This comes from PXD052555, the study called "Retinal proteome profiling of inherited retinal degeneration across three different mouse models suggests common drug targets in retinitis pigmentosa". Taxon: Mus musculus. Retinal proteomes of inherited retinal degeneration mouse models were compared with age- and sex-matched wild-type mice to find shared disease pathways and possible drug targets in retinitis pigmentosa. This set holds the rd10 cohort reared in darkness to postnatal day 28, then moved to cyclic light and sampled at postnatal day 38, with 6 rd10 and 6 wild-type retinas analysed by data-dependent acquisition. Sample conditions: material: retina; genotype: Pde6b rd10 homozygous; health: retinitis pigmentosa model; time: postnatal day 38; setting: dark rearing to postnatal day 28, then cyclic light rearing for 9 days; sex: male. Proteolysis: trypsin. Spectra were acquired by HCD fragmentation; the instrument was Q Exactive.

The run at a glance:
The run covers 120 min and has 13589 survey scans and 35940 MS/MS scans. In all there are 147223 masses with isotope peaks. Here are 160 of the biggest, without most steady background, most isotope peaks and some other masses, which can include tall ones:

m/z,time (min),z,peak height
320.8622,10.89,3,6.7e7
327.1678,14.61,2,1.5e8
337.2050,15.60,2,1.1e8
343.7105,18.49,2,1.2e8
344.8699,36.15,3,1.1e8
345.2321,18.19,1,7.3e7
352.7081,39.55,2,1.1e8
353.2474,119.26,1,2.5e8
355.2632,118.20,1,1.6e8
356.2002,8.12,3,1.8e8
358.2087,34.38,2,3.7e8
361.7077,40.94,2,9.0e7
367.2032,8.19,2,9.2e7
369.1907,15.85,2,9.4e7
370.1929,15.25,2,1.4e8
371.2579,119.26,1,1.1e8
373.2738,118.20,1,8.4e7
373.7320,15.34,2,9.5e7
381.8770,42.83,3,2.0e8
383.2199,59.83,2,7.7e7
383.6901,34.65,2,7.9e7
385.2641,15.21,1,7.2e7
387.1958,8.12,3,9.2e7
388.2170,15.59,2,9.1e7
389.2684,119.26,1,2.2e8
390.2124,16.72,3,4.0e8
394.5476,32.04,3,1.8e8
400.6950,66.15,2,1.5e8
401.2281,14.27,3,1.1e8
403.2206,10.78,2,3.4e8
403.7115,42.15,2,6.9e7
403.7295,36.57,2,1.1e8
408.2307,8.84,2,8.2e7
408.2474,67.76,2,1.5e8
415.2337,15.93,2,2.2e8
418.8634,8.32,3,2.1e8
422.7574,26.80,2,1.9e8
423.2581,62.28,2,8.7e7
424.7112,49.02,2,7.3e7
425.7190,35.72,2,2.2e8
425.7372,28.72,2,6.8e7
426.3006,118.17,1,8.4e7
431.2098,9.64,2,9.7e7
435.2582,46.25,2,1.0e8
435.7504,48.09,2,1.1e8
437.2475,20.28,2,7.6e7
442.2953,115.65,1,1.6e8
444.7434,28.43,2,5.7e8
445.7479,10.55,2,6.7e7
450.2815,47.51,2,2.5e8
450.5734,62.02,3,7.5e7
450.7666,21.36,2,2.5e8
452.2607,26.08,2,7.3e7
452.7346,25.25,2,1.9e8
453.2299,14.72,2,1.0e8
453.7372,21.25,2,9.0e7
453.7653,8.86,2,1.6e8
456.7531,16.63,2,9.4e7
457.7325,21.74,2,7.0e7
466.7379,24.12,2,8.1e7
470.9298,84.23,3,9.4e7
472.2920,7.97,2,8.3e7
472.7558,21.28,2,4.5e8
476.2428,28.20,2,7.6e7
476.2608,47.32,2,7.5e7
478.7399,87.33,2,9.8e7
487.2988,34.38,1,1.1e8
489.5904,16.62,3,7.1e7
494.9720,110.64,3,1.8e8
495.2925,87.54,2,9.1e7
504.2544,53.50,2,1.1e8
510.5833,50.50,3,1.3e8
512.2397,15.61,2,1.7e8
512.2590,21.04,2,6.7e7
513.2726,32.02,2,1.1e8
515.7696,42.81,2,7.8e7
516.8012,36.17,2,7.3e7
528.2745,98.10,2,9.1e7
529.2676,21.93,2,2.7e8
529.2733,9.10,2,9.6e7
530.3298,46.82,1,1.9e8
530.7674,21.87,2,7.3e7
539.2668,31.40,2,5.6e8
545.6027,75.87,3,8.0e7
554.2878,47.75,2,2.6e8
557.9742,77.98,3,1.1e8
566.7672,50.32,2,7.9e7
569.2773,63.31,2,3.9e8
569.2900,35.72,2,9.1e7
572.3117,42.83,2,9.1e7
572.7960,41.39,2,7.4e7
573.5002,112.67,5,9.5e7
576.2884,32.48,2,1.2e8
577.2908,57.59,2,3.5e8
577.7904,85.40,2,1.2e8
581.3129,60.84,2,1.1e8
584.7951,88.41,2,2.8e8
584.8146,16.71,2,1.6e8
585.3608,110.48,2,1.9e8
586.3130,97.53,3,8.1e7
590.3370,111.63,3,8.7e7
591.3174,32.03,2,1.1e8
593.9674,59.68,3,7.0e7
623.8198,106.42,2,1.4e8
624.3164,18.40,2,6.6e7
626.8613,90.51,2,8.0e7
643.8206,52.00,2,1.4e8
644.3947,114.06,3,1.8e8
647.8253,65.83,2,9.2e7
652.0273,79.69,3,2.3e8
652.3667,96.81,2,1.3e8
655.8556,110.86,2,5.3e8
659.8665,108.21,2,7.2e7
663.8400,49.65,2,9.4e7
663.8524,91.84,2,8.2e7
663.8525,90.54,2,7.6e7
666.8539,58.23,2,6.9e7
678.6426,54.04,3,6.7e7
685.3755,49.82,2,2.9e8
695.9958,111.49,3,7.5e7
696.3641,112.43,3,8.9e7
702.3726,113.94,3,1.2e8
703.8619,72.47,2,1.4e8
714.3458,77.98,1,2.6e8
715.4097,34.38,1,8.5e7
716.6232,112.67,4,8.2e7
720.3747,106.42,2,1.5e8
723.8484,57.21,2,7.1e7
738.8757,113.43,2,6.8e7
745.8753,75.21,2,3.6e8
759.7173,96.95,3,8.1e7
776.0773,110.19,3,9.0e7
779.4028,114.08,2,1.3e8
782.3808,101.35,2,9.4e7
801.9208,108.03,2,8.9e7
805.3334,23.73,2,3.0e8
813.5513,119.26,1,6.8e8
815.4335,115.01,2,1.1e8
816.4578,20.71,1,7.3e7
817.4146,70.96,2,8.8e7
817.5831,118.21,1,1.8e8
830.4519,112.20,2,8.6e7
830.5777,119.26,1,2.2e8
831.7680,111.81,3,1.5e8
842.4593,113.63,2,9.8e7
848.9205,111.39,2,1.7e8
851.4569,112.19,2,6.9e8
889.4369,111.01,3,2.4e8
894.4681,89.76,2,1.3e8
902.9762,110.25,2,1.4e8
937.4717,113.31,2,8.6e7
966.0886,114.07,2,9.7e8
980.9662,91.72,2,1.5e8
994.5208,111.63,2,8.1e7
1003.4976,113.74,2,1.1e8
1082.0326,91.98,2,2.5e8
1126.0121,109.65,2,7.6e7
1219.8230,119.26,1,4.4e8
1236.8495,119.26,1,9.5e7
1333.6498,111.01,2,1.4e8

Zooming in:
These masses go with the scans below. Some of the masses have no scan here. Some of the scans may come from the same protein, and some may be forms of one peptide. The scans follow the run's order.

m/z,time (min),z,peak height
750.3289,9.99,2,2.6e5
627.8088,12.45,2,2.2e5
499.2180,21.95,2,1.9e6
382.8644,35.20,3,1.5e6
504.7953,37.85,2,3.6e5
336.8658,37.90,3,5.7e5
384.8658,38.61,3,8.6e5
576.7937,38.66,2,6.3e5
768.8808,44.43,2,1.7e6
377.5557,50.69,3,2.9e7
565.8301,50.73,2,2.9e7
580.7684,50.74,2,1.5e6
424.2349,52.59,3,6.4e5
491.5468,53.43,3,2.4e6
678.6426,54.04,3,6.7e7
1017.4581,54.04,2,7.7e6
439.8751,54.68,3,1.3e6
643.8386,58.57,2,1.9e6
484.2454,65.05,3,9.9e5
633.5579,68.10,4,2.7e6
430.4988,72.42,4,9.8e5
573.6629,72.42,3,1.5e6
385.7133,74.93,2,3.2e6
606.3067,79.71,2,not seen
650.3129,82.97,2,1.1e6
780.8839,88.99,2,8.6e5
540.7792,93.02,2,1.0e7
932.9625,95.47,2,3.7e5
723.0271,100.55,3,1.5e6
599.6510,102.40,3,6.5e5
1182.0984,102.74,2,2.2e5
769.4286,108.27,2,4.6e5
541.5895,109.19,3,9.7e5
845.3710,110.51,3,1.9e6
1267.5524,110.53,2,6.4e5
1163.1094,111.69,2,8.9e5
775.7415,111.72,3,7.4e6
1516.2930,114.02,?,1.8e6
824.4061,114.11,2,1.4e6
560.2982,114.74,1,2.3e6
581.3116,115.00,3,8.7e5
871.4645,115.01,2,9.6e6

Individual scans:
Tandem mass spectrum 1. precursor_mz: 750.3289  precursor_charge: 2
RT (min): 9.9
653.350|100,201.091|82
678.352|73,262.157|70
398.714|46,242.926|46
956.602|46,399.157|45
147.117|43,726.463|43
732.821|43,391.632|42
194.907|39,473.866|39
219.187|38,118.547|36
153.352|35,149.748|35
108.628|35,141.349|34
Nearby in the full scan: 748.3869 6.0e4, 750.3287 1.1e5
Putative IDs:
1. ESETDYPVSTDTR 45%
Source protein: Neurobeachin (Nbea, Q9EPN1), if the peptide is right
Explained peaks: 678.352 y6+

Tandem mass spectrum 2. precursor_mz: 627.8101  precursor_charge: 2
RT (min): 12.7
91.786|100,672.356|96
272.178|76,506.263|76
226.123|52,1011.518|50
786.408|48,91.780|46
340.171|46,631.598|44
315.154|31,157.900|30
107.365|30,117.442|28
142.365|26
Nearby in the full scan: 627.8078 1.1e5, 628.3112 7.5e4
Putative IDs:
1. QPAGDNFRGHR 55%
Source protein: Uncharacterized protein (Nck2, Q78U92), if the peptide is right
Explained peaks: 672.356 y5+, 226.123 b2+, 786.408 y6+

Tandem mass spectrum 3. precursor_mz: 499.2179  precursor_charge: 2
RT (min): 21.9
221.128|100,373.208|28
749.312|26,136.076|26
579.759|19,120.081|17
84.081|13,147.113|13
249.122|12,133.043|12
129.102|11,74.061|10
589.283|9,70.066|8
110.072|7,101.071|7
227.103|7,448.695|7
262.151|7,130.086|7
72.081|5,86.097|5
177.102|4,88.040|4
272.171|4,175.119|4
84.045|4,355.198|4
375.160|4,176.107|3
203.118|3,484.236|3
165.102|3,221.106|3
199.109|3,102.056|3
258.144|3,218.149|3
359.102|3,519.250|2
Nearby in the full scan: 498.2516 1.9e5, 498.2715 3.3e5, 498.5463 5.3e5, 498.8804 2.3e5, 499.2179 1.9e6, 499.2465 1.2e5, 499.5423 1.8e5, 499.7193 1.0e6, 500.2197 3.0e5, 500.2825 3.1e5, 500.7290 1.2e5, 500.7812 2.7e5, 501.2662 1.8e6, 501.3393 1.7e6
Putative IDs:
1. TFC(+57.02)SEPEK 99%
Source protein: Ceruloplasmin (Cp, Q61147)
Explained peaks: 221.128 a2+, 373.208 y3+, 749.312 y6+, 120.081 F immonium, 84.081 K-NH3 immonium, 147.113 y1+, 249.122 b2+, 133.043 C(cam) immonium, 129.102 y1-H2O+, 74.061 a1+, 589.283 y5+, 70.066 P immonium, 227.103 internal-EP, 448.695 y7++, 130.086 y1-NH3+, 84.045 E-H2O immonium, 355.198 y3-H2O+, 375.160 y6++, 484.236 y4-H2O+, 199.109 internal-EP-CO, 102.056 E immonium, 258.144 y2-H2O+

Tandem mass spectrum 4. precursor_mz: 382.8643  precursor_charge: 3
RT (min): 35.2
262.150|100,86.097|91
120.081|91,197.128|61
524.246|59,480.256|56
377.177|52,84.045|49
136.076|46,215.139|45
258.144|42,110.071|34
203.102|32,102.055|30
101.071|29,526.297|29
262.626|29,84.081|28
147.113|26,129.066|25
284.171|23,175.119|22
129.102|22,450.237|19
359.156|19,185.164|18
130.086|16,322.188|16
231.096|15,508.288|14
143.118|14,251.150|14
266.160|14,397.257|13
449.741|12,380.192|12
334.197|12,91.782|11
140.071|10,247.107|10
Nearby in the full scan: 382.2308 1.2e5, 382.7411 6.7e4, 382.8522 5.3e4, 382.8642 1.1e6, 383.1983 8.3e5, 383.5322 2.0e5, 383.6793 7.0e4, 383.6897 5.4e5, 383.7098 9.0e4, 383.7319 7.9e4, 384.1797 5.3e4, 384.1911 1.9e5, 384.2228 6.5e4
Putative IDs:
1. TEQYVELHK 99%
Source protein: Gephyrin (Gphn, Q8BUV3)
Explained peaks: 86.097 L/I immonium, 84.045 E-H2O immonium, 136.076 Y immonium, 110.071 H immonium, 203.102 a2+, 102.055 E immonium, 101.071 Q immonium, 526.297 y4+, 84.081 K-NH3 immonium, 147.113 y1+, 284.171 y2+, 129.102 y1-H2O+, 450.237 y7-NH3++, 359.156 b3+, 130.086 y1-NH3+, 231.096 b2+, 508.288 y4-H2O+, 266.160 y2-H2O+, 397.257 y3+, 449.741 y7-H2O++, 380.192 internal-ELH

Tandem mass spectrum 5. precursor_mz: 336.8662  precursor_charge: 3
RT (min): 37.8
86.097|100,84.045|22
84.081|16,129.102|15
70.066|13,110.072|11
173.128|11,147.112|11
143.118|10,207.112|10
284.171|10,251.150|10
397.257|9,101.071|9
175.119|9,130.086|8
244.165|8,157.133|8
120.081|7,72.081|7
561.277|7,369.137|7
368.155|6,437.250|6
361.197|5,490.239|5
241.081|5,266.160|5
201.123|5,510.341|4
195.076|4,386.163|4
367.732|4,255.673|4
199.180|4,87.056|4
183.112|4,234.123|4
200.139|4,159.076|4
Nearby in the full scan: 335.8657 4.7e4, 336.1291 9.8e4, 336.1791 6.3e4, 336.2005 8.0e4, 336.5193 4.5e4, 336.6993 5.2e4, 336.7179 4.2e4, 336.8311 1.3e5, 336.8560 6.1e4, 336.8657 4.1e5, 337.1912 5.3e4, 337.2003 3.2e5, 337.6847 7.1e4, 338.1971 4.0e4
Putative IDs:
1. QEQLLLHK 99%
Source protein: Signal transducer and activator of transcription 1 (Stat1, P42225)
Explained peaks: 86.097 L/I immonium, 84.045 E-H2O immonium, 84.081 K-NH3 immonium, 129.102 y1-H2O+, 110.072 H immonium, 147.112 y1+, 284.171 y2+, 251.150 internal-LH, 397.257 y3+, 101.071 a1+, 130.086 y1-NH3+, 369.137 b3-NH3+, 368.155 b3-H2O+, 241.081 b2-NH3+, 266.160 y2-H2O+, 510.341 y4+, 386.163 b3+, 367.732 y6-NH3++, 255.673 y4++

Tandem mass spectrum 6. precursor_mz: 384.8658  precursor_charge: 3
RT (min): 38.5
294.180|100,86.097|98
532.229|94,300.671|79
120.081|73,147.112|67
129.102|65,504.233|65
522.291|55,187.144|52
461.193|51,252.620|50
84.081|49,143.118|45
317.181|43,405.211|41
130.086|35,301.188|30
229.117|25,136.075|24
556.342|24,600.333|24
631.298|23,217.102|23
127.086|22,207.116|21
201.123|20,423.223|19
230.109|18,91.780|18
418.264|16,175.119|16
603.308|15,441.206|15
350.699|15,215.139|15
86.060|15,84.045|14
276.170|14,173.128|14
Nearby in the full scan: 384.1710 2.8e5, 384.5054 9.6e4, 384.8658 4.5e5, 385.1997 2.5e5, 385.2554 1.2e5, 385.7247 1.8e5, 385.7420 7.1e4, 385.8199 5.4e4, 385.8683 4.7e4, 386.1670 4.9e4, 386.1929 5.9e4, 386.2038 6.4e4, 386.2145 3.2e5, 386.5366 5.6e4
Putative IDs:
1. SRGC(+57.02)AVVEFK 99%
Source protein: Heterogeneous nuclear ribonucleoprotein M (Hnrnpm, Q9D0E1)
Explained peaks: 294.180 y2+, 532.229 b5+, 120.081 F immonium, 147.112 y1+, 129.102 y1-H2O+, 504.233 a5+, 522.291 y4+, 461.193 b4+, 84.081 K-NH3 immonium, 405.211 y3-H2O+, 130.086 y1-NH3+, 631.298 b6+, 423.223 y3+, 84.045 E-H2O immonium, 276.170 y2-H2O+

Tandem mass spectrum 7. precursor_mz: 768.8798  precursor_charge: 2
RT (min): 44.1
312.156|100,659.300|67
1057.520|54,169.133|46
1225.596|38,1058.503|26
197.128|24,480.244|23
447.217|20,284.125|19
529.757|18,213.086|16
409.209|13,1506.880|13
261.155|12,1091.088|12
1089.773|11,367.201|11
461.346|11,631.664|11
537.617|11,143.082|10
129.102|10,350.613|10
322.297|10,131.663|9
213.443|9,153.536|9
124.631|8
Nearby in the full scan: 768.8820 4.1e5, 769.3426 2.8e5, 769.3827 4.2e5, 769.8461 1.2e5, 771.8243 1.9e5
Putative IDs:
1. PVDPAPTTVPDGENK 99%
Source protein: Thioredoxin-related transmembrane protein 2 (Tmx2, Q9D710)
Explained peaks: 312.156 b3+, 659.300 y6+, 1057.520 y10+, 169.133 a2+, 1225.596 y12+, 197.128 b2+, 480.244 b5+, 447.217 y4+, 284.125 internal-DPA, 213.086 internal-DP, 409.209 b4+, 261.155 y2+, 129.102 y1-H2O+

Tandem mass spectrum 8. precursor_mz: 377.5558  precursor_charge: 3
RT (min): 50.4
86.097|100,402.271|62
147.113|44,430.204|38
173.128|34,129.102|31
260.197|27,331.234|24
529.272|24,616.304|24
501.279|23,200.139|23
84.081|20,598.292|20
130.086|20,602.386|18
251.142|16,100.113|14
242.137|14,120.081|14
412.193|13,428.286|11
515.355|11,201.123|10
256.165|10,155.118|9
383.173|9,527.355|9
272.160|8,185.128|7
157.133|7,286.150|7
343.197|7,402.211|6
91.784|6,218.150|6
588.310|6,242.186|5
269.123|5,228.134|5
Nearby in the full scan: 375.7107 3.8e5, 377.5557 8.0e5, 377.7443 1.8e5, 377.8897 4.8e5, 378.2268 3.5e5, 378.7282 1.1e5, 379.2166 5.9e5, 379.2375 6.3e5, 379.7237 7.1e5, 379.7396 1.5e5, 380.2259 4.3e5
Putative IDs:
1. ERSGVSLAALK 99%
Source protein: Histone H1.2 (H1-2, P15864) (or a close relative)
Explained peaks: 86.097 L/I immonium, 402.271 y4+, 147.113 y1+, 430.204 b4+, 173.128 internal-SL-CO, 129.102 y1-H2O+, 260.197 y2+, 331.234 y3+, 529.272 b5+, 616.304 b6+, 501.279 a5+, 84.081 K-NH3 immonium, 598.292 b6-H2O+, 130.086 y1-NH3+, 602.386 y6+, 412.193 b4-H2O+, 515.355 y5+, 201.123 internal-SL, 256.165 internal-LAA, 272.160 internal-SLA, 185.128 internal-LA, 157.133 internal-LA-CO, 286.150 b2+, 343.197 internal-SLAA, 402.211 a4+, 588.310 a6+, 242.186 y2-H2O+, 269.123 b2-NH3+

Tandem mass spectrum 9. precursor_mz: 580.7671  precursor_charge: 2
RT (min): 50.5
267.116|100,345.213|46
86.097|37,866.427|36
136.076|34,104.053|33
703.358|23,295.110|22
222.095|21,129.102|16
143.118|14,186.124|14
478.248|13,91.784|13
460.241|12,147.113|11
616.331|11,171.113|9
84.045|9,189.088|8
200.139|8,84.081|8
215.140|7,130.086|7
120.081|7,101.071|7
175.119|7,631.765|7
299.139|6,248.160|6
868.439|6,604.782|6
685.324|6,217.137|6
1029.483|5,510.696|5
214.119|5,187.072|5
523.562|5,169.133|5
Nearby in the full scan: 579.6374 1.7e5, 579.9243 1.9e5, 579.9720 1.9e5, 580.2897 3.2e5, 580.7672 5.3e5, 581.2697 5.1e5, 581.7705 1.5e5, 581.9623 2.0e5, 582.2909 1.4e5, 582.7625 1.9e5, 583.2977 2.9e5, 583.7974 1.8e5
Putative IDs:
1. MYYSGVDPTK 99%
Source protein: Ceruloplasmin (Cp, Q61147)
Explained peaks: 267.116 a2+, 345.213 y3+, 866.427 y8+, 136.076 Y immonium, 104.053 M immonium, 703.358 y7+, 295.110 b2+, 129.102 y1-H2O+, 460.241 y4+, 147.113 y1+, 616.331 y6+, 84.081 K-NH3 immonium, 130.086 y1-NH3+, 248.160 y2+, 1029.483 y9+

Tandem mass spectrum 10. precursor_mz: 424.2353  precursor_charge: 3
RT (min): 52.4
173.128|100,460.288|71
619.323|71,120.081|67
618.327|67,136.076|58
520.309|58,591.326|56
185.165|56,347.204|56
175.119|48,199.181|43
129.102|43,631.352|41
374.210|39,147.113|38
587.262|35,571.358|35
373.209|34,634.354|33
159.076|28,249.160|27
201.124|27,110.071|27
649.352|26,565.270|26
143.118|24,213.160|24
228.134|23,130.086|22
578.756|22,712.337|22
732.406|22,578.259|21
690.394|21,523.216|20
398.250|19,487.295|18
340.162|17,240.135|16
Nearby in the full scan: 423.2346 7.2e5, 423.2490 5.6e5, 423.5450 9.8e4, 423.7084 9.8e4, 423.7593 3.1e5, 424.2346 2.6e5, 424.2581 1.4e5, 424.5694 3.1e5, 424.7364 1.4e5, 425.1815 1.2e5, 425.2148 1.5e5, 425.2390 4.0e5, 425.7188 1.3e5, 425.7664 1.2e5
Putative IDs:
1. TTHPQFVIATR 99%
Source protein: 5,6-dihydroxyindole-2-carboxylic acid oxidase (Tyrp1, P07147)
Explained peaks: 460.288 y4+, 120.081 F immonium, 347.204 y3+, 175.119 y1+, 110.071 H immonium, 565.270 b5+, 712.337 b6+, 340.162 b3+

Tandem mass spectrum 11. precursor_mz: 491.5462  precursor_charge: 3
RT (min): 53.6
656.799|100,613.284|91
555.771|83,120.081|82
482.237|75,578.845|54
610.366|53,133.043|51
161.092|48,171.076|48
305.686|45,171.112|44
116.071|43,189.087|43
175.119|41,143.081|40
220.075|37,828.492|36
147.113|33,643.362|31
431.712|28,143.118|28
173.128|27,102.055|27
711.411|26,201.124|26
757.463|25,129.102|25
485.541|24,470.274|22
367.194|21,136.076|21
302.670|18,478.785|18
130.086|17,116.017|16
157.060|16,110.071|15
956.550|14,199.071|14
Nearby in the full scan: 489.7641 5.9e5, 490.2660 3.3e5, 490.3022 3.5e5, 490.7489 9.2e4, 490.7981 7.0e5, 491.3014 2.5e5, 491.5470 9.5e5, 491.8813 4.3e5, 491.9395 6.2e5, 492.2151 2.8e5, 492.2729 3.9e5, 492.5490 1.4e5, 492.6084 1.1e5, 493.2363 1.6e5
Putative IDs:
1. C(+57.02)SDFTEEIC(+57.02)RR 99%
Source protein: Isocitrate dehydrogenase [NAD] subunit alpha, mitochondrial (Idh3a, Q9D6R2)
Explained peaks: 656.799 y10++, 613.284 y9++, 555.771 y8++, 120.081 F immonium, 482.237 y7++, 133.043 a1+, 175.119 y1+, 220.075 a2+, 431.712 y6++, 102.055 E immonium, 485.541 parent-H2O+++, 367.194 y5++, 302.670 y4++

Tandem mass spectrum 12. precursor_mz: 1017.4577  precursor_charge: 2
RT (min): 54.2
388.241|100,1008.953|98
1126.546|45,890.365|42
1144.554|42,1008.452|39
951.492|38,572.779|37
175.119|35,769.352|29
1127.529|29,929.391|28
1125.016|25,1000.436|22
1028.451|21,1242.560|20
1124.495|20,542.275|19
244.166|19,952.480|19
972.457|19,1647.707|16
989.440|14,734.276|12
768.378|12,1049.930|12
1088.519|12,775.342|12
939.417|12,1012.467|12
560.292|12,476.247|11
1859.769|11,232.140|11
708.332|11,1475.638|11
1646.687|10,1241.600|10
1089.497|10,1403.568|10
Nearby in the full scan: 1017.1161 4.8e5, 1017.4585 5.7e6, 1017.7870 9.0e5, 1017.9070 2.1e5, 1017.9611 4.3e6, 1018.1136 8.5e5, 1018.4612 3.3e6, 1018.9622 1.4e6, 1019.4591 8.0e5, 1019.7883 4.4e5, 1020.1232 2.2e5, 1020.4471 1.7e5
Putative IDs:
1. GVSGSC(+57.02)NIDVVC(+57.02)PEGDGRR 90%
Source protein: Protease 1 (P15636, Achromobacter lyticus), a common contaminant
Explained peaks: 388.241 y3+, 1008.953 parent-NH3++, 1126.546 y10-H2O+, 890.365 b9+, 1144.554 y10+, 1008.452 parent-H2O++, 572.779 y10++, 175.119 y1+, 769.352 y7-NH3+, 1127.529 y10-NH3+, 929.391 y8-NH3+, 1028.451 y9-NH3+, 1242.560 y11-NH3+, 542.275 y5-H2O+, 989.440 b10+, 768.378 y7-H2O+, 1088.519 b11+, 775.342 b8+, 939.417 y17++, 560.292 y5+, 1859.769 b18+, 1646.687 b16+

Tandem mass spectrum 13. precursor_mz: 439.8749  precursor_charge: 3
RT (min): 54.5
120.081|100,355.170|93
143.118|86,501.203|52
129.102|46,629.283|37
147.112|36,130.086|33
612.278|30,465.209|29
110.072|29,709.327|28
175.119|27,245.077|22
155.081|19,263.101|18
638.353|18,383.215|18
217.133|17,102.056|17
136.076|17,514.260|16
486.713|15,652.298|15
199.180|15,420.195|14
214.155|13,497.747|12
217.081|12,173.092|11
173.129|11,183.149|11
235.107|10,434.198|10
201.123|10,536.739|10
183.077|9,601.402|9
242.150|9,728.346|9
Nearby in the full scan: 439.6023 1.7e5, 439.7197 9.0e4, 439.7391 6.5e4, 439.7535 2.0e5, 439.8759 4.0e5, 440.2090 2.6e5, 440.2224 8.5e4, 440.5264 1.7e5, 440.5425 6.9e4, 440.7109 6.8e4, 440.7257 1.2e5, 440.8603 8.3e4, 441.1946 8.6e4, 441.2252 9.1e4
Putative IDs:
1. GEHPGLSIGDVAK, carrying a calcium ion in place of two protons (+37.947 Da) at an undetermined site 40%
Source protein: High mobility group protein B1 (Hmgb1, P63158), if the peptide is right
Explained peaks: 355.170 y7-H2O++, 501.203 b10++, 129.102 y1-H2O+, 147.112 y1+, 130.086 y1-NH3+, 110.072 H immonium, 709.327 y7-H2O+, 102.056 E immonium, 497.747 y10++, 434.198 parent-NH3+++, 201.123 y2-NH3+

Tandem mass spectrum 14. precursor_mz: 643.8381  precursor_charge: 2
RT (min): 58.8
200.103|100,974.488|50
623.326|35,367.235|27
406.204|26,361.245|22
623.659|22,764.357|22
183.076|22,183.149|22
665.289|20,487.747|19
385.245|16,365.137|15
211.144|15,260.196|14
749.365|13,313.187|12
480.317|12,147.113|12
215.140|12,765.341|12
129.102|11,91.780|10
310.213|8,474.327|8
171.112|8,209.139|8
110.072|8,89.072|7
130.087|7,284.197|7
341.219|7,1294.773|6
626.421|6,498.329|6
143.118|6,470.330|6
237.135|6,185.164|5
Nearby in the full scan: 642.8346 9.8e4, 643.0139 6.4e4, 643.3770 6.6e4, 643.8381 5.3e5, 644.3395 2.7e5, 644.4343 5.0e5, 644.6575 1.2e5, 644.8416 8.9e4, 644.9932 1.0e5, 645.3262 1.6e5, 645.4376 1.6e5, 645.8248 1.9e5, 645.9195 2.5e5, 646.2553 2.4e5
Putative IDs:
1. AQIPIVGSN(+0.98)GSSR 85%
Source protein: Sodium- and chloride-dependent glycine transporter 1 (Slc6a9, P28571)
Explained peaks: 200.103 b2+, 974.488 y10+, 367.235 internal-PIVG, 406.204 y4+, 764.357 y8+, 183.076 b2-NH3+, 183.149 internal-IP-CO, 665.289 y7+, 487.747 y10++, 211.144 internal-IP, 313.187 b3+, 310.213 internal-PIV

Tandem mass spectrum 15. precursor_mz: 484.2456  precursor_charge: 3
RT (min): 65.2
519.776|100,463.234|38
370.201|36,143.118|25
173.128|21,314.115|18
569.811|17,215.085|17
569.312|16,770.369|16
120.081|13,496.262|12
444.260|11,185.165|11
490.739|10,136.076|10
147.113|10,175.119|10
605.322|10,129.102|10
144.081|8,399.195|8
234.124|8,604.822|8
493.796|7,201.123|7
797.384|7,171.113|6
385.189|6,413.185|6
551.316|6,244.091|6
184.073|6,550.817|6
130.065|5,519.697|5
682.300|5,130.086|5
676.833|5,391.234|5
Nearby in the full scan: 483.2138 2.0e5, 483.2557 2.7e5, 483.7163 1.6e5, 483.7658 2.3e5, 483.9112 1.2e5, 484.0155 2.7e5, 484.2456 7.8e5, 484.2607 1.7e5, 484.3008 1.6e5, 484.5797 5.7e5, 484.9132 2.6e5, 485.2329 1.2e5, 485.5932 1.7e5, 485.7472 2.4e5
Putative IDs:
1. C(+39.99)VAVIADSRPHSR 75%
Source protein: 5,6-dihydroxyindole-2-carboxylic acid oxidase (Tyrp1, P07147), if the peptide is right
Explained peaks: 519.776 y9++, 463.234 y8++, 370.201 y6++, 143.118 internal-VA-CO, 314.115 b3+, 569.811 y10++ isotope, 215.085 a2+, 569.312 y10++, 496.262 y4+, 175.119 y1+, 605.322 y11++ isotope, 604.822 y11++, 171.113 internal-VA, 385.189 a4+, 413.185 b4+

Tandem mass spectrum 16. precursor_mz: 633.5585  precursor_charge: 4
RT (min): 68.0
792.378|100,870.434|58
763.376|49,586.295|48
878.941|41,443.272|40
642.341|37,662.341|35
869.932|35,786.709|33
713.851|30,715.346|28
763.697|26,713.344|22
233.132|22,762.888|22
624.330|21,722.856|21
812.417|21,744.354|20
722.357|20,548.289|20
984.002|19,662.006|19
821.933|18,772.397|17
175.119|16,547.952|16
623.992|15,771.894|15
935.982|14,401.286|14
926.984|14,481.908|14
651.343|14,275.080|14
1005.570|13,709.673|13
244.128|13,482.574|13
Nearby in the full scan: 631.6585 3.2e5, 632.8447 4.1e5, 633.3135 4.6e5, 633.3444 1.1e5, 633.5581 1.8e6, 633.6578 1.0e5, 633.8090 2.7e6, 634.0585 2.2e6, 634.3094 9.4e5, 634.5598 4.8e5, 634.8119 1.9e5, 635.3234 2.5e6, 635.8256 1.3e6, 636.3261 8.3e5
Putative IDs:
1. GVSGSC(+57.02)NIDVVC(+57.02)PEGDGRRDIIR 99%
Source protein: Protease 1 (P15636, Achromobacter lyticus), a common contaminant
Explained peaks: 792.378 y21+++, 870.434 y15-NH3++, 586.295 y15+++, 878.941 y15++, 443.272 y7++, 642.341 y11++, 662.341 y17+++ isotope, 869.932 y15-H2O++, 713.851 y12-NH3++, 715.346 y18+++, 713.344 y12-H2O++, 762.888 y13-H2O++, 624.330 y16+++ isotope, 722.856 y12++ isotope, 812.417 y14-H2O++, 744.354 y19+++, 722.357 y12++, 548.289 y14+++ isotope, 662.006 y17+++, 772.397 y13++ isotope, 175.119 y1+, 547.952 y14+++, 623.992 y16+++, 771.894 y13++, 401.286 y3+, 481.908 y12+++, 275.080 internal-C(+57.02)N, 244.128 b3+

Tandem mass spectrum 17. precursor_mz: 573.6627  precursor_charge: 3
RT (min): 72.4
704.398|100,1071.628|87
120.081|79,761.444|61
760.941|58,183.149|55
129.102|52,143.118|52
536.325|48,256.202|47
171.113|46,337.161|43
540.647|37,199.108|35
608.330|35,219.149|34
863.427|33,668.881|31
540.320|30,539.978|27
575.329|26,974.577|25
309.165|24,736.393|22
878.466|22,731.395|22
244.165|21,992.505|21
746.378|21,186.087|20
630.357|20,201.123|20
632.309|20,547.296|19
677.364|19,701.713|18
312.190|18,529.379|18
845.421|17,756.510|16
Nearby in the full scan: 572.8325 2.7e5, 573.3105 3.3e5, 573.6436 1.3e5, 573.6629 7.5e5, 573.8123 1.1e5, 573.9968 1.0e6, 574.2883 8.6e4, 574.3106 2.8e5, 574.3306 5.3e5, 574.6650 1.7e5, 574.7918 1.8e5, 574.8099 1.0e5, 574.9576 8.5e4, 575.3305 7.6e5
Putative IDs:
1. TPIAAGHPSMNLLLRK 90%
Source protein: Isocitrate dehydrogenase [NAD] subunit alpha, mitochondrial (Idh3a, Q9D6R2)
Explained peaks: 704.398 y13++, 1071.628 y9+, 761.444 y14++ isotope, 760.941 y14++, 129.102 y1-H2O+, 536.325 y9++, 171.113 a2+, 337.161 internal-AAGH, 199.108 b2+, 668.881 y12++, 539.978 y15+++, 974.577 y8+, 547.296 internal-PIAAGH, 312.190 b3+, 529.379 y4+, 756.510 y6+

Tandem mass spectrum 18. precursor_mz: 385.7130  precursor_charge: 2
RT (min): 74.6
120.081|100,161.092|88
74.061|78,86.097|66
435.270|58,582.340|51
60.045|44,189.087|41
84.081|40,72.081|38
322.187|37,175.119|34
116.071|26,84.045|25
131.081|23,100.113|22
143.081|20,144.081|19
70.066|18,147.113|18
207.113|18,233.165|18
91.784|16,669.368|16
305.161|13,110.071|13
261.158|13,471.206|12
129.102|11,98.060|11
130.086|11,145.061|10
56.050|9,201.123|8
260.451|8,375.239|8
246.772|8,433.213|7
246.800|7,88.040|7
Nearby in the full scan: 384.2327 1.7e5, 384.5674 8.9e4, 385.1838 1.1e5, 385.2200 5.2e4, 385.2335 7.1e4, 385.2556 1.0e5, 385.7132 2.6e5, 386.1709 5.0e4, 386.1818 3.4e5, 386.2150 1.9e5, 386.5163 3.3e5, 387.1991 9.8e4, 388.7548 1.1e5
Putative IDs: no reliable match

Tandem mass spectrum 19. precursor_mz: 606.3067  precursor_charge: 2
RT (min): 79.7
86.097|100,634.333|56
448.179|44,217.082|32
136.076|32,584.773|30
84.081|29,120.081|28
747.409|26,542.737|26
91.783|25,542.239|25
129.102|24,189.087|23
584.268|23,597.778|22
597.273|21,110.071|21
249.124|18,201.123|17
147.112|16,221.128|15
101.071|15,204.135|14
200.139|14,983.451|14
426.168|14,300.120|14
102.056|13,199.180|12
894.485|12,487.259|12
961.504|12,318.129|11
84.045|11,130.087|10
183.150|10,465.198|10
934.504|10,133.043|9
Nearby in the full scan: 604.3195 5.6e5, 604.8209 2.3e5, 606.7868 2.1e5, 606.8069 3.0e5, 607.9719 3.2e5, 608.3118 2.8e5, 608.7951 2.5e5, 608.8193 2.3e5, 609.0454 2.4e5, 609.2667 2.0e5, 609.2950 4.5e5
Putative IDs:
1. SETFIFQSPR 99%
Source protein: AP complex subunit sigma (Ap3s1, A0A286YDU3)
Explained peaks: 86.097 L/I immonium, 634.333 y5+, 217.082 b2+, 120.081 F immonium, 747.409 y6+, 189.087 a2+, 101.071 Q immonium, 300.120 b3-H2O+, 102.056 E immonium, 894.485 y7+, 487.259 y4+, 318.129 b3+, 84.045 E-H2O immonium, 465.198 b4+

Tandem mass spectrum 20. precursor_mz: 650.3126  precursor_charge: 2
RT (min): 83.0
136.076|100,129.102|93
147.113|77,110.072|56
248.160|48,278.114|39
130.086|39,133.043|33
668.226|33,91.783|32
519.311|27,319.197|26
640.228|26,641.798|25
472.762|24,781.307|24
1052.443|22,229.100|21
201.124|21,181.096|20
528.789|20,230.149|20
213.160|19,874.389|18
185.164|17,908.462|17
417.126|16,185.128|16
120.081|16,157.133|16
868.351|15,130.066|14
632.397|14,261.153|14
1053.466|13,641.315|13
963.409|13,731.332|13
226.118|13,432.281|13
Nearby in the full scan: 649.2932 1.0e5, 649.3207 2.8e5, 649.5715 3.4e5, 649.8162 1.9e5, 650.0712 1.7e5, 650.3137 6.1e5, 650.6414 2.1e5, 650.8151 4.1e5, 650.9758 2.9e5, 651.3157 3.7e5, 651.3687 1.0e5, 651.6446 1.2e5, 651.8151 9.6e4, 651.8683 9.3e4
Putative IDs:
1. C(+39.99)IC(+57.02)NHLSLATK 75%
Source protein: Secernin-1 (Scrn1, Q9CZC8), if the peptide is right
Explained peaks: 129.102 y1-H2O+, 147.113 y1+, 110.072 H immonium, 248.160 y2+, 130.086 y1-NH3+, 133.043 C(cam) immonium, 668.226 b5+, 519.311 y5+, 319.197 y3+, 640.228 a5+, 641.798 parent-NH3++, 781.307 b6+, 229.100 a2+, 201.124 internal-LS, 230.149 y2-H2O+, 417.126 b3+, 185.128 internal-LA, 157.133 internal-LA-CO, 868.351 b7+, 632.397 y6+, 963.409 b8-H2O+, 432.281 y4+

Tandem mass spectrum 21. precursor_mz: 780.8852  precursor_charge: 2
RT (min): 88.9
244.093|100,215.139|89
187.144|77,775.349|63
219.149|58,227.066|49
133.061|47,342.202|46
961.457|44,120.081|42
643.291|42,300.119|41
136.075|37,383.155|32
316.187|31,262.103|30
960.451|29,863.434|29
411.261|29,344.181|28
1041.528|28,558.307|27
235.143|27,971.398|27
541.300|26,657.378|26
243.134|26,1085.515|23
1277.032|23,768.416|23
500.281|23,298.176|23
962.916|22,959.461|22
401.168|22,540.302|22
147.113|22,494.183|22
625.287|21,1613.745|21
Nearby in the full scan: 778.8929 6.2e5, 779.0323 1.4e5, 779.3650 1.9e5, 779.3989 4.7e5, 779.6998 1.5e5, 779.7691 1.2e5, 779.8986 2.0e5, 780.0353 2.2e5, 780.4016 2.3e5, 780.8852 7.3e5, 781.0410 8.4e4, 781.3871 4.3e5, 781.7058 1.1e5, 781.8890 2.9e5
Putative IDs:
1. TITLEVEPSDTIEN 99%
Source protein: Ubiquitin-ribosomal protein eS31 fusion protein (Rps27a, P62983) (or a close relative)
Explained peaks: 244.093 y2-H2O+, 215.139 b2+, 187.144 a2+, 775.349 y7+, 133.061 y1+, 342.202 internal-LEV, 643.291 internal-PSDTIE, 300.119 internal-PSD, 316.187 b3+, 262.103 y2+, 411.261 b4-H2O+, 344.181 internal-TLE, 558.307 b5+, 657.378 b6+, 243.134 internal-LE, 768.416 b7-H2O+, 298.176 b3-H2O+, 401.168 internal-PSDT, 540.302 b5-H2O+

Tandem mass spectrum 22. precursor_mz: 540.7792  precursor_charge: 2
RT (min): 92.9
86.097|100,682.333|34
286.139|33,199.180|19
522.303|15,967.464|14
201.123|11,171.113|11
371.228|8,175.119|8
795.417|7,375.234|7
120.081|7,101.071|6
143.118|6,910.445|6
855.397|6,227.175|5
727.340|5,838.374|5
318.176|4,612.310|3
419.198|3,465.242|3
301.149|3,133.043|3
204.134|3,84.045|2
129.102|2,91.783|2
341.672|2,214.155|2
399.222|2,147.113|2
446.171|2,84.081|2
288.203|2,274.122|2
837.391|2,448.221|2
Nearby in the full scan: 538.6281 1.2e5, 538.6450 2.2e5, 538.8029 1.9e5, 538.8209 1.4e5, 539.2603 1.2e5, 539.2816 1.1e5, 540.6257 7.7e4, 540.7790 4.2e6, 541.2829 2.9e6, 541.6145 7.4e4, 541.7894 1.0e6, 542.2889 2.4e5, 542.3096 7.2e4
Putative IDs:
1. LGDIC(+57.02)FSLR 99%
Source protein: Synaptotagmin-1 (Syt1, P46096) (or a close relative)
Explained peaks: 86.097 L/I immonium, 682.333 y5+, 286.139 b3+, 522.303 y4+, 967.464 y8+, 201.123 internal-SL, 171.113 b2+, 371.228 a4+, 175.119 y1+, 795.417 y6+, 375.234 y3+, 120.081 F immonium, 143.118 a2+, 910.445 y7+, 133.043 C(cam) immonium, 341.672 y5++, 399.222 b4+, 446.171 internal-GDIC(+57.02), 288.203 y2+, 274.122 internal-IC(+57.02)
Another precursor seems to contribute: LLQDFFNGK (2+, m/z 541.29): 147.113 y1+, 204.134 y2+, 227.175 b2+, 318.176 y3+, 465.242 y4+, 612.310 y5+, 727.340 y6+, 855.397 y7+

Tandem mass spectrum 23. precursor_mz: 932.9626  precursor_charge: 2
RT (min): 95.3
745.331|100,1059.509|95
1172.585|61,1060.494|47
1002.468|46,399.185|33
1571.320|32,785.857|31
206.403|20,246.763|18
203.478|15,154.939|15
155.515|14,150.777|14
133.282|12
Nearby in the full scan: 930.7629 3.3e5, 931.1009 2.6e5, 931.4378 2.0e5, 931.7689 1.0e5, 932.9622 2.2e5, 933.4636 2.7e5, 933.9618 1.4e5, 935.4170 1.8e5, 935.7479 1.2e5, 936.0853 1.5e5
Putative IDs:
1. ESSIYLIGGSIPEEDAGK 60%
Source protein: Omega-amidase NIT2 (Nit2, Q9JHW2), if the peptide is right
Explained peaks: 745.331 y7+, 1059.509 y11+, 1172.585 y12+, 1002.468 y10+, 399.185 b4-H2O+

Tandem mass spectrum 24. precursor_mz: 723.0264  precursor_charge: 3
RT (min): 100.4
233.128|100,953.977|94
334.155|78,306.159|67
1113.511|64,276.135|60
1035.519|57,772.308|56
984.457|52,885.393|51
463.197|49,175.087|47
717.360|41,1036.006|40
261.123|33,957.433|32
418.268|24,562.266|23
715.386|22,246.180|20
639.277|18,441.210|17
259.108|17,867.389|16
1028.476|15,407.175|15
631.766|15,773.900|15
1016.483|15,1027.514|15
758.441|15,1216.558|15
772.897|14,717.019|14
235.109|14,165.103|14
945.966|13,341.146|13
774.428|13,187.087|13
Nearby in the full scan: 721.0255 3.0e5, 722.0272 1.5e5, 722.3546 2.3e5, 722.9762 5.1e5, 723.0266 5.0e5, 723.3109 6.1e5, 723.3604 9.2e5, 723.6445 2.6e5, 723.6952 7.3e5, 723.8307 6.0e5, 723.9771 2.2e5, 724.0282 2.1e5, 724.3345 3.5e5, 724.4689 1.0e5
Putative IDs:
1. PYTNFDAERDALNIETAVK 90%
Source protein: Annexin A2 (Anxa2, P07356)
Explained peaks: 233.128 a2+, 953.977 y17++, 1035.519 y18++, 717.360 parent-NH3+++, 261.123 b2+, 418.268 y4+, 715.386 y13++, 246.180 y2+, 631.766 b11-H2O++, 772.897 y14++, 717.019 parent-H2O+++, 774.428 y7+

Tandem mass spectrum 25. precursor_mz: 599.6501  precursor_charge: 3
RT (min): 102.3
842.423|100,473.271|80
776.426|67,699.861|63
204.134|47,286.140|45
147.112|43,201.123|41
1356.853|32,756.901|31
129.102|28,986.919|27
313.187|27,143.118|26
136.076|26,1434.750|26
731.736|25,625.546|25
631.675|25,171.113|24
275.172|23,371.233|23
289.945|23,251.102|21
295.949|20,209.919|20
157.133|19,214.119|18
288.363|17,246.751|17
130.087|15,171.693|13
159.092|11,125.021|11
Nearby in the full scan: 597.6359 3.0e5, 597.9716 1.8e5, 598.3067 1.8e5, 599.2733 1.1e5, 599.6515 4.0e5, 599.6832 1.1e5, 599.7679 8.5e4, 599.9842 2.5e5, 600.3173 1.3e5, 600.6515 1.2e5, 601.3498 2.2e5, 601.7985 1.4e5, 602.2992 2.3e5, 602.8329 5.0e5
Relative to scan 22, the neutral mass is about 716.38 Da heavier. The peaks in common include that scan's b2+ and b3+. Shifted by that mass, divided by the ion's charge: that scan's y5++ to 699.861 (y12++ here).
Putative IDs:
1. LGDIC(+57.02)FSLRYVPTAGK 99%
Source protein: Synaptotagmin-1 (Syt1, P46096) (or a close relative)
Explained peaks: 842.423 y15++, 473.271 y5+, 699.861 y12++, 204.134 y2+, 286.140 b3+, 147.112 y1+, 201.123 internal-SL, 129.102 y1-H2O+, 143.118 a2+, 136.076 Y immonium, 171.113 b2+, 275.172 y3+, 130.087 y1-NH3+

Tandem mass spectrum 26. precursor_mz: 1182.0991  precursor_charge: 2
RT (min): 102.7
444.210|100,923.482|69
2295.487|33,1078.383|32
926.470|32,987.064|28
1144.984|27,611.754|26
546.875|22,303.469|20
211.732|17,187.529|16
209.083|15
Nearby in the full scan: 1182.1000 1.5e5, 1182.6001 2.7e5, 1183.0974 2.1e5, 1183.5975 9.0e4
Putative IDs:
1. EVGWVQQVPNTTTPPATLPSSGP 60%
Source protein: Cytoglobin (Cygb, Q9CX80), if the peptide is right
Explained peaks: 444.210 y5+, 923.482 y10+, 926.470 b8+

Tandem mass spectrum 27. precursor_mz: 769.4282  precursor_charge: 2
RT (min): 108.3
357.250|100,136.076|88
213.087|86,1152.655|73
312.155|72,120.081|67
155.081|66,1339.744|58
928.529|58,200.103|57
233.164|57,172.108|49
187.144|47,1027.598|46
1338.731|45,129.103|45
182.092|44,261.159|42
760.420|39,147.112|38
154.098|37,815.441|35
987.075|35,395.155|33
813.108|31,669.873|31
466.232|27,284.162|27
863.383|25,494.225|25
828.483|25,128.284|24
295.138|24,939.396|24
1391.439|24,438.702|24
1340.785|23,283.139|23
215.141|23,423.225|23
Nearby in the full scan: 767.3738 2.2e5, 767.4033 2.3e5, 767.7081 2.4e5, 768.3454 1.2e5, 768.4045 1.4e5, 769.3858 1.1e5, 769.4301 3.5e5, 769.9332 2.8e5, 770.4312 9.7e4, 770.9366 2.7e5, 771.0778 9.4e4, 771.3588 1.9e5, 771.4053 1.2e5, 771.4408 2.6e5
Putative IDs:
1. QAPDVVLDTLEPLK 90%
Source protein: SLIT-ROBO Rho GTPase-activating protein 3 (Srgap3, Q812A2)
Explained peaks: 357.250 y3+, 312.155 internal-PDV, 1339.744 y12+ isotope, 928.529 y8+, 200.103 b2+, 172.108 a2+, 1027.598 y9+, 1338.731 y12+, 129.103 y1-H2O+, 182.092 b2-H2O+, 760.420 parent-H2O++, 147.112 y1+, 815.441 y7+, 395.155 b4-NH3+, 669.873 y12++, 494.225 b5-NH3+

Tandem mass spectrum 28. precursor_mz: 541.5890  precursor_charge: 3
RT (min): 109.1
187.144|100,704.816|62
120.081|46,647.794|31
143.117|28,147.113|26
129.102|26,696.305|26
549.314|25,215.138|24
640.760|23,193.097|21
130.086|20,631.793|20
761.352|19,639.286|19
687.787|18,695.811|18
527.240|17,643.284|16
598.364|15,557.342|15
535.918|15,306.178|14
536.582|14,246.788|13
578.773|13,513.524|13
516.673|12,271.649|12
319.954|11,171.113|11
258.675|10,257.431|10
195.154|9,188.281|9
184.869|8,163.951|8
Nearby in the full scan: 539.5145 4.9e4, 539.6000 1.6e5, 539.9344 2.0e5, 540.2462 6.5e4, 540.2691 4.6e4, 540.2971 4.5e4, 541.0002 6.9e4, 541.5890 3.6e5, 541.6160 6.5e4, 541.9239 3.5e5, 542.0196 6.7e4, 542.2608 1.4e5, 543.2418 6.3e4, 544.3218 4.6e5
Putative IDs:
1. TLNPVFNEQFTFK and a calcium ion in place of two protons (+37.947 Da), position not fixed by the fragments 40%
Source protein: Synaptotagmin-1 (Syt1, P46096), if the peptide is right
Explained peaks: 187.144 a2+, 704.816 y11++, 120.081 F immonium, 647.794 y10++, 147.113 y1+, 129.102 y1-H2O+, 696.305 y11-NH3++, 215.138 b2+, 130.086 y1-NH3+, 761.352 y12++, 639.286 y10-NH3++, 695.811 y11-H2O++, 535.918 parent-NH3+++, 271.649 y4++

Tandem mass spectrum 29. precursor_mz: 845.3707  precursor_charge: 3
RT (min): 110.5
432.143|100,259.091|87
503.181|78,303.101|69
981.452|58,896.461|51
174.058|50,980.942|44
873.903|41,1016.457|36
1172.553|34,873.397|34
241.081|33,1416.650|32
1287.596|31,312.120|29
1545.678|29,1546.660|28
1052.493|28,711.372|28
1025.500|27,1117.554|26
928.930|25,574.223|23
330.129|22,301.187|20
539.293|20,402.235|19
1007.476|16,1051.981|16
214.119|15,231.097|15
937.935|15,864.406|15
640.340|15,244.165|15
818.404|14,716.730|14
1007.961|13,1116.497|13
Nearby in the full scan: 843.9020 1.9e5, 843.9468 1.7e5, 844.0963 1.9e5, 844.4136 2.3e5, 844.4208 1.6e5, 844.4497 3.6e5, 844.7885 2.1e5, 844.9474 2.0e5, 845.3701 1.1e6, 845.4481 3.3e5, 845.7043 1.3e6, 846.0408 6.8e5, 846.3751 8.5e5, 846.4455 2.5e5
Putative IDs:
1. (+42.01)-MEEAASQSLEEDFEGQATHTGPK 99%
Source protein: Phosducin (Pdc, Q9QW08)
Explained peaks: 432.143 b3+, 259.091 internal-EE, 503.181 b4+, 303.101 b2+, 981.452 y18++ isotope, 896.461 y9+, 174.058 b1+, 980.942 y18++, 873.903 y16++ isotope, 1016.457 y19++, 873.397 y16++, 241.081 internal-EE-H2O, 1416.650 y13+, 1287.596 y12+, 312.120 internal-EEA-H2O, 1545.678 y14+, 711.372 y7+, 1025.500 y10+, 574.223 b5+, 330.129 internal-EEA, 301.187 y3+, 539.293 y5+, 402.235 y4+, 1051.981 y20++, 231.097 internal-EE-CO, 640.340 y6+, 244.165 y2+, 1007.961 y19-NH3++, 1116.497 y21++

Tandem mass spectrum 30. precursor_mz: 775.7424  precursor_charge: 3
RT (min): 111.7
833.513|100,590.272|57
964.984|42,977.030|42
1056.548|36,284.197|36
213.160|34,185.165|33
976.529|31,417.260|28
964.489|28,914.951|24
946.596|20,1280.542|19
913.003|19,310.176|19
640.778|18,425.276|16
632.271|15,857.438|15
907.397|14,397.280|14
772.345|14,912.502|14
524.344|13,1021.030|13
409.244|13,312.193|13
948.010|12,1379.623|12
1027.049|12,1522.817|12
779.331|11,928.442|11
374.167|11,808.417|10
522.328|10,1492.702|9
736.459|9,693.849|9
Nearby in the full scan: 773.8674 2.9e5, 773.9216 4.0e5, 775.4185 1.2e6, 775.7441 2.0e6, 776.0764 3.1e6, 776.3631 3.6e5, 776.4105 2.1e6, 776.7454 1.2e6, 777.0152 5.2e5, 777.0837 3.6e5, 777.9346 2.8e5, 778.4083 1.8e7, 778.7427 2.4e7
Putative IDs:
1. ASNTGAGDRFSTDVLPTLLVYK 99%
Source protein: Phosducin (Pdc, Q9QW08)
Explained peaks: 833.513 y7+, 977.030 y18++ isotope, 213.160 internal-VL, 185.165 internal-VL-CO, 976.529 y18++, 417.260 y7++, 946.596 y8+, 1280.542 b13+, 913.003 y16++ isotope, 310.176 y2+, 640.778 b13++, 425.276 internal-LPTL, 632.271 b13-NH3++, 912.502 y16++, 524.344 internal-PTLLV, 409.244 y3+, 312.193 internal-LPT, 948.010 y17++, 1379.623 b14+, 1027.049 y19++, 374.167 b4+, 522.328 y4+, 1492.702 b15+, 736.459 y6+

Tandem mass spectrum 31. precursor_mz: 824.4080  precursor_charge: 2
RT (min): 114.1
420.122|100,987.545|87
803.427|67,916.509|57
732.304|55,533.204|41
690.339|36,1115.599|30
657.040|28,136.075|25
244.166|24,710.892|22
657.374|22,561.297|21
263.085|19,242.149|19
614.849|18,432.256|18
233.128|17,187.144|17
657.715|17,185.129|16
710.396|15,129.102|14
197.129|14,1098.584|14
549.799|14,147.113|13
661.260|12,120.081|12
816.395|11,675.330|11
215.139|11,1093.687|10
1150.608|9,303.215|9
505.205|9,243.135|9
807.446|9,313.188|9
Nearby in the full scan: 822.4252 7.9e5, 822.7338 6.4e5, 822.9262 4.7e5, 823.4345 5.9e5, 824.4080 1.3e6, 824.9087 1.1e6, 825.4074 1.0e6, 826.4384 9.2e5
Putative IDs:
1. C(+39.99)FELQALLEEERK 70%
Source protein: Sarcolemmal membrane-associated protein (Slmap, Q3URD3), if the peptide is right
Explained peaks: 420.122 b3+, 987.545 y8+, 803.427 y6+, 916.509 y7+, 732.304 b6+, 533.204 b4+, 690.339 y5+, 1115.599 y9+, 561.297 y4+, 263.085 a2+, 242.149 internal-LQ, 614.849 y10++, 432.256 y3+, 185.129 internal-AL, 129.102 y1-H2O+, 1098.584 y9-NH3+, 549.799 y9-NH3++, 147.113 y1+, 661.260 b5+, 120.081 F immonium, 215.139 internal-EL-CO, 303.215 y2+, 243.135 internal-EL, 313.188 internal-LQA

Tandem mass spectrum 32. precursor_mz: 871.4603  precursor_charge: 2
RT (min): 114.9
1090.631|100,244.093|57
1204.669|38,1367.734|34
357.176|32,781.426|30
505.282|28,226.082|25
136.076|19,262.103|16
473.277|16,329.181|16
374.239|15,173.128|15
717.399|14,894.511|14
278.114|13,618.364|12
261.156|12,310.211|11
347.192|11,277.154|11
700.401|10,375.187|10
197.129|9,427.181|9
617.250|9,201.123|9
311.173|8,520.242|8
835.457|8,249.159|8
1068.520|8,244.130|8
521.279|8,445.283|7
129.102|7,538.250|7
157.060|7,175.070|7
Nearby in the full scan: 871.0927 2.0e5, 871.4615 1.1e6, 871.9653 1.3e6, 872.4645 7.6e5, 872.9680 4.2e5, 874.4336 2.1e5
Putative IDs:
1. SSSIYNPVIYIMLNK 99%
Source protein: Rhodopsin (Rho, P15409)
Explained peaks: 1090.631 y9+, 244.093 b3-H2O+, 1204.669 y10+, 1367.734 y11+, 357.176 b4-H2O+, 781.426 y6+, 505.282 y4+, 136.076 Y immonium, 262.103 b3+, 473.277 internal-PVIY, 374.239 y3+, 173.128 internal-SI-CO, 717.399 internal-PVIYIM, 894.511 y7+, 278.114 internal-YN, 618.364 y5+, 261.156 y2+, 310.211 internal-PVI, 347.192 a4+, 277.154 internal-IY, 375.187 b4+, 197.129 internal-PV, 201.123 internal-SI, 311.173 internal-NPV, 520.242 b5-H2O+, 249.159 internal-IY-CO, 244.130 y2-NH3+, 521.279 internal-IYIM, 129.102 y1-H2O+, 538.250 b5+, 157.060 b2-H2O+, 175.070 b2+

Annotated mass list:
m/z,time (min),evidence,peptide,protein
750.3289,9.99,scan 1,ESETDYPVSTDTR (only a guess),"Nbea, if the peptide is right"
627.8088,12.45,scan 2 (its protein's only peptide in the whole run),QPAGDNFRGHR (uncertain),"Nck2, if the peptide is right (rests on one peptide)"
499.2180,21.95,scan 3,TFC(+57.02)SEPEK,Cp
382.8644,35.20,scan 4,TEQYVELHK,Gphn
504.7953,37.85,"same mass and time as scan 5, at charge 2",QEQLLLHK,Stat1
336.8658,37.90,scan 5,QEQLLLHK,Stat1
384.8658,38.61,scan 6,SRGC(+57.02)AVVEFK,Hnrnpm
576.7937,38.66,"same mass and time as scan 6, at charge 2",SRGC(+57.02)AVVEFK,Hnrnpm
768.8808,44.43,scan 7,PVDPAPTTVPDGENK,Tmx2
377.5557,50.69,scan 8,ERSGVSLAALK,H1-2 (or a close relative)
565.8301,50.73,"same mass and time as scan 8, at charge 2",ERSGVSLAALK,H1-2 (or a close relative)
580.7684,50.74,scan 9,MYYSGVDPTK,Cp
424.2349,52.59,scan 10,TTHPQFVIATR,Tyrp1
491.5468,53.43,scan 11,C(+57.02)SDFTEEIC(+57.02)RR,Idh3a
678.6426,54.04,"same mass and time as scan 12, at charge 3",GVSGSC(+57.02)NIDVVC(+57.02)PEGDGRR,"Protease 1 (P15636) of Achromobacter lyticus, a contaminant"
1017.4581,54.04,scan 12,GVSGSC(+57.02)NIDVVC(+57.02)PEGDGRR,"Protease 1 (P15636) of Achromobacter lyticus, a contaminant"
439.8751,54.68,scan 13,"GEHPGLSIGDVAK plus a calcium ion in place of two protons (+37.947 Da), site not determined (only a guess)","Hmgb1, if the peptide is right"
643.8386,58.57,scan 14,AQIPIVGSN(+0.98)GSSR,Slc6a9
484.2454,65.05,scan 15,C(+39.99)VAVIADSRPHSR (uncertain),"Tyrp1, if the peptide is right"
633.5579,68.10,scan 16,GVSGSC(+57.02)NIDVVC(+57.02)PEGDGRRDIIR,"Protease 1 (P15636) of Achromobacter lyticus, a contaminant"
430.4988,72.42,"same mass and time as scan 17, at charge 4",TPIAAGHPSMNLLLRK,Idh3a
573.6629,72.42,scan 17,TPIAAGHPSMNLLLRK,Idh3a
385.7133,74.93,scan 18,unlabelled,-
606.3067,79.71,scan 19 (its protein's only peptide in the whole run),SETFIFQSPR,Ap3s1 (rests on one peptide)
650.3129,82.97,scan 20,C(+39.99)IC(+57.02)NHLSLATK (uncertain),"Scrn1, if the peptide is right"
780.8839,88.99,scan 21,TITLEVEPSDTIEN,Rps27a (or a close relative)
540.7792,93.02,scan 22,LGDIC(+57.02)FSLR,Syt1 (or a close relative)
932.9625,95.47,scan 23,ESSIYLIGGSIPEEDAGK (uncertain),"Nit2, if the peptide is right"
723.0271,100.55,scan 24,PYTNFDAERDALNIETAVK,Anxa2
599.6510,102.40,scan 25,LGDIC(+57.02)FSLRYVPTAGK,Syt1 (or a close relative)
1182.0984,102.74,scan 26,EVGWVQQVPNTTTPPATLPSSGP (uncertain),"Cygb, if the peptide is right"
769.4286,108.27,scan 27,QAPDVVLDTLEPLK,Srgap3
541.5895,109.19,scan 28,"TLNPVFNEQFTFK plus a calcium ion in place of two protons (+37.947 Da), site not determined (only a guess)","Syt1, if the peptide is right"
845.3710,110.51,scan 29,(+42.01)-MEEAASQSLEEDFEGQATHTGPK,Pdc
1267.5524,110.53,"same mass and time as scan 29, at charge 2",(+42.01)-MEEAASQSLEEDFEGQATHTGPK,Pdc
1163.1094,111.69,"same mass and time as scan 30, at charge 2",ASNTGAGDRFSTDVLPTLLVYK,Pdc
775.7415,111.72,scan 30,ASNTGAGDRFSTDVLPTLLVYK,Pdc
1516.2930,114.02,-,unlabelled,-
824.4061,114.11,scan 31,C(+39.99)FELQALLEEERK (uncertain),"Slmap, if the peptide is right"
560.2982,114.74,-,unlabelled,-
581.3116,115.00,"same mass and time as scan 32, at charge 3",SSSIYNPVIYIMLNK,Rho
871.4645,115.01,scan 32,SSSIYNPVIYIMLNK,Rho

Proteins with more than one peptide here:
- Scans 3 and 9: 2 peptides of Ceruloplasmin (Cp, Q61147). These scans cover residues 237-244 and 533-542 of its 1061 residues.
- Scans 11 and 17: 2 peptides of Isocitrate dehydrogenase [NAD] subunit alpha, mitochondrial (Idh3a, Q9D6R2). These scans cover residues 101-116 and 351-361 of its 366 residues.
- Scans 12 and 16: 2 peptides of Protease 1 (P15636, Achromobacter lyticus), a common contaminant. These scans cover residues 206-228 of its 653 residues.
- Scans 22 and 25: 2 peptides of Synaptotagmin-1 (Syt1, P46096). These scans cover residues 273-288 of its 421 residues. Each could also come from a close relative. Scan 28 may belong here too.
- Scans 29 and 30: 2 peptides of Phosducin (Pdc, Q9QW08). These scans cover residues 1-23 and 170-191 of its 244 residues.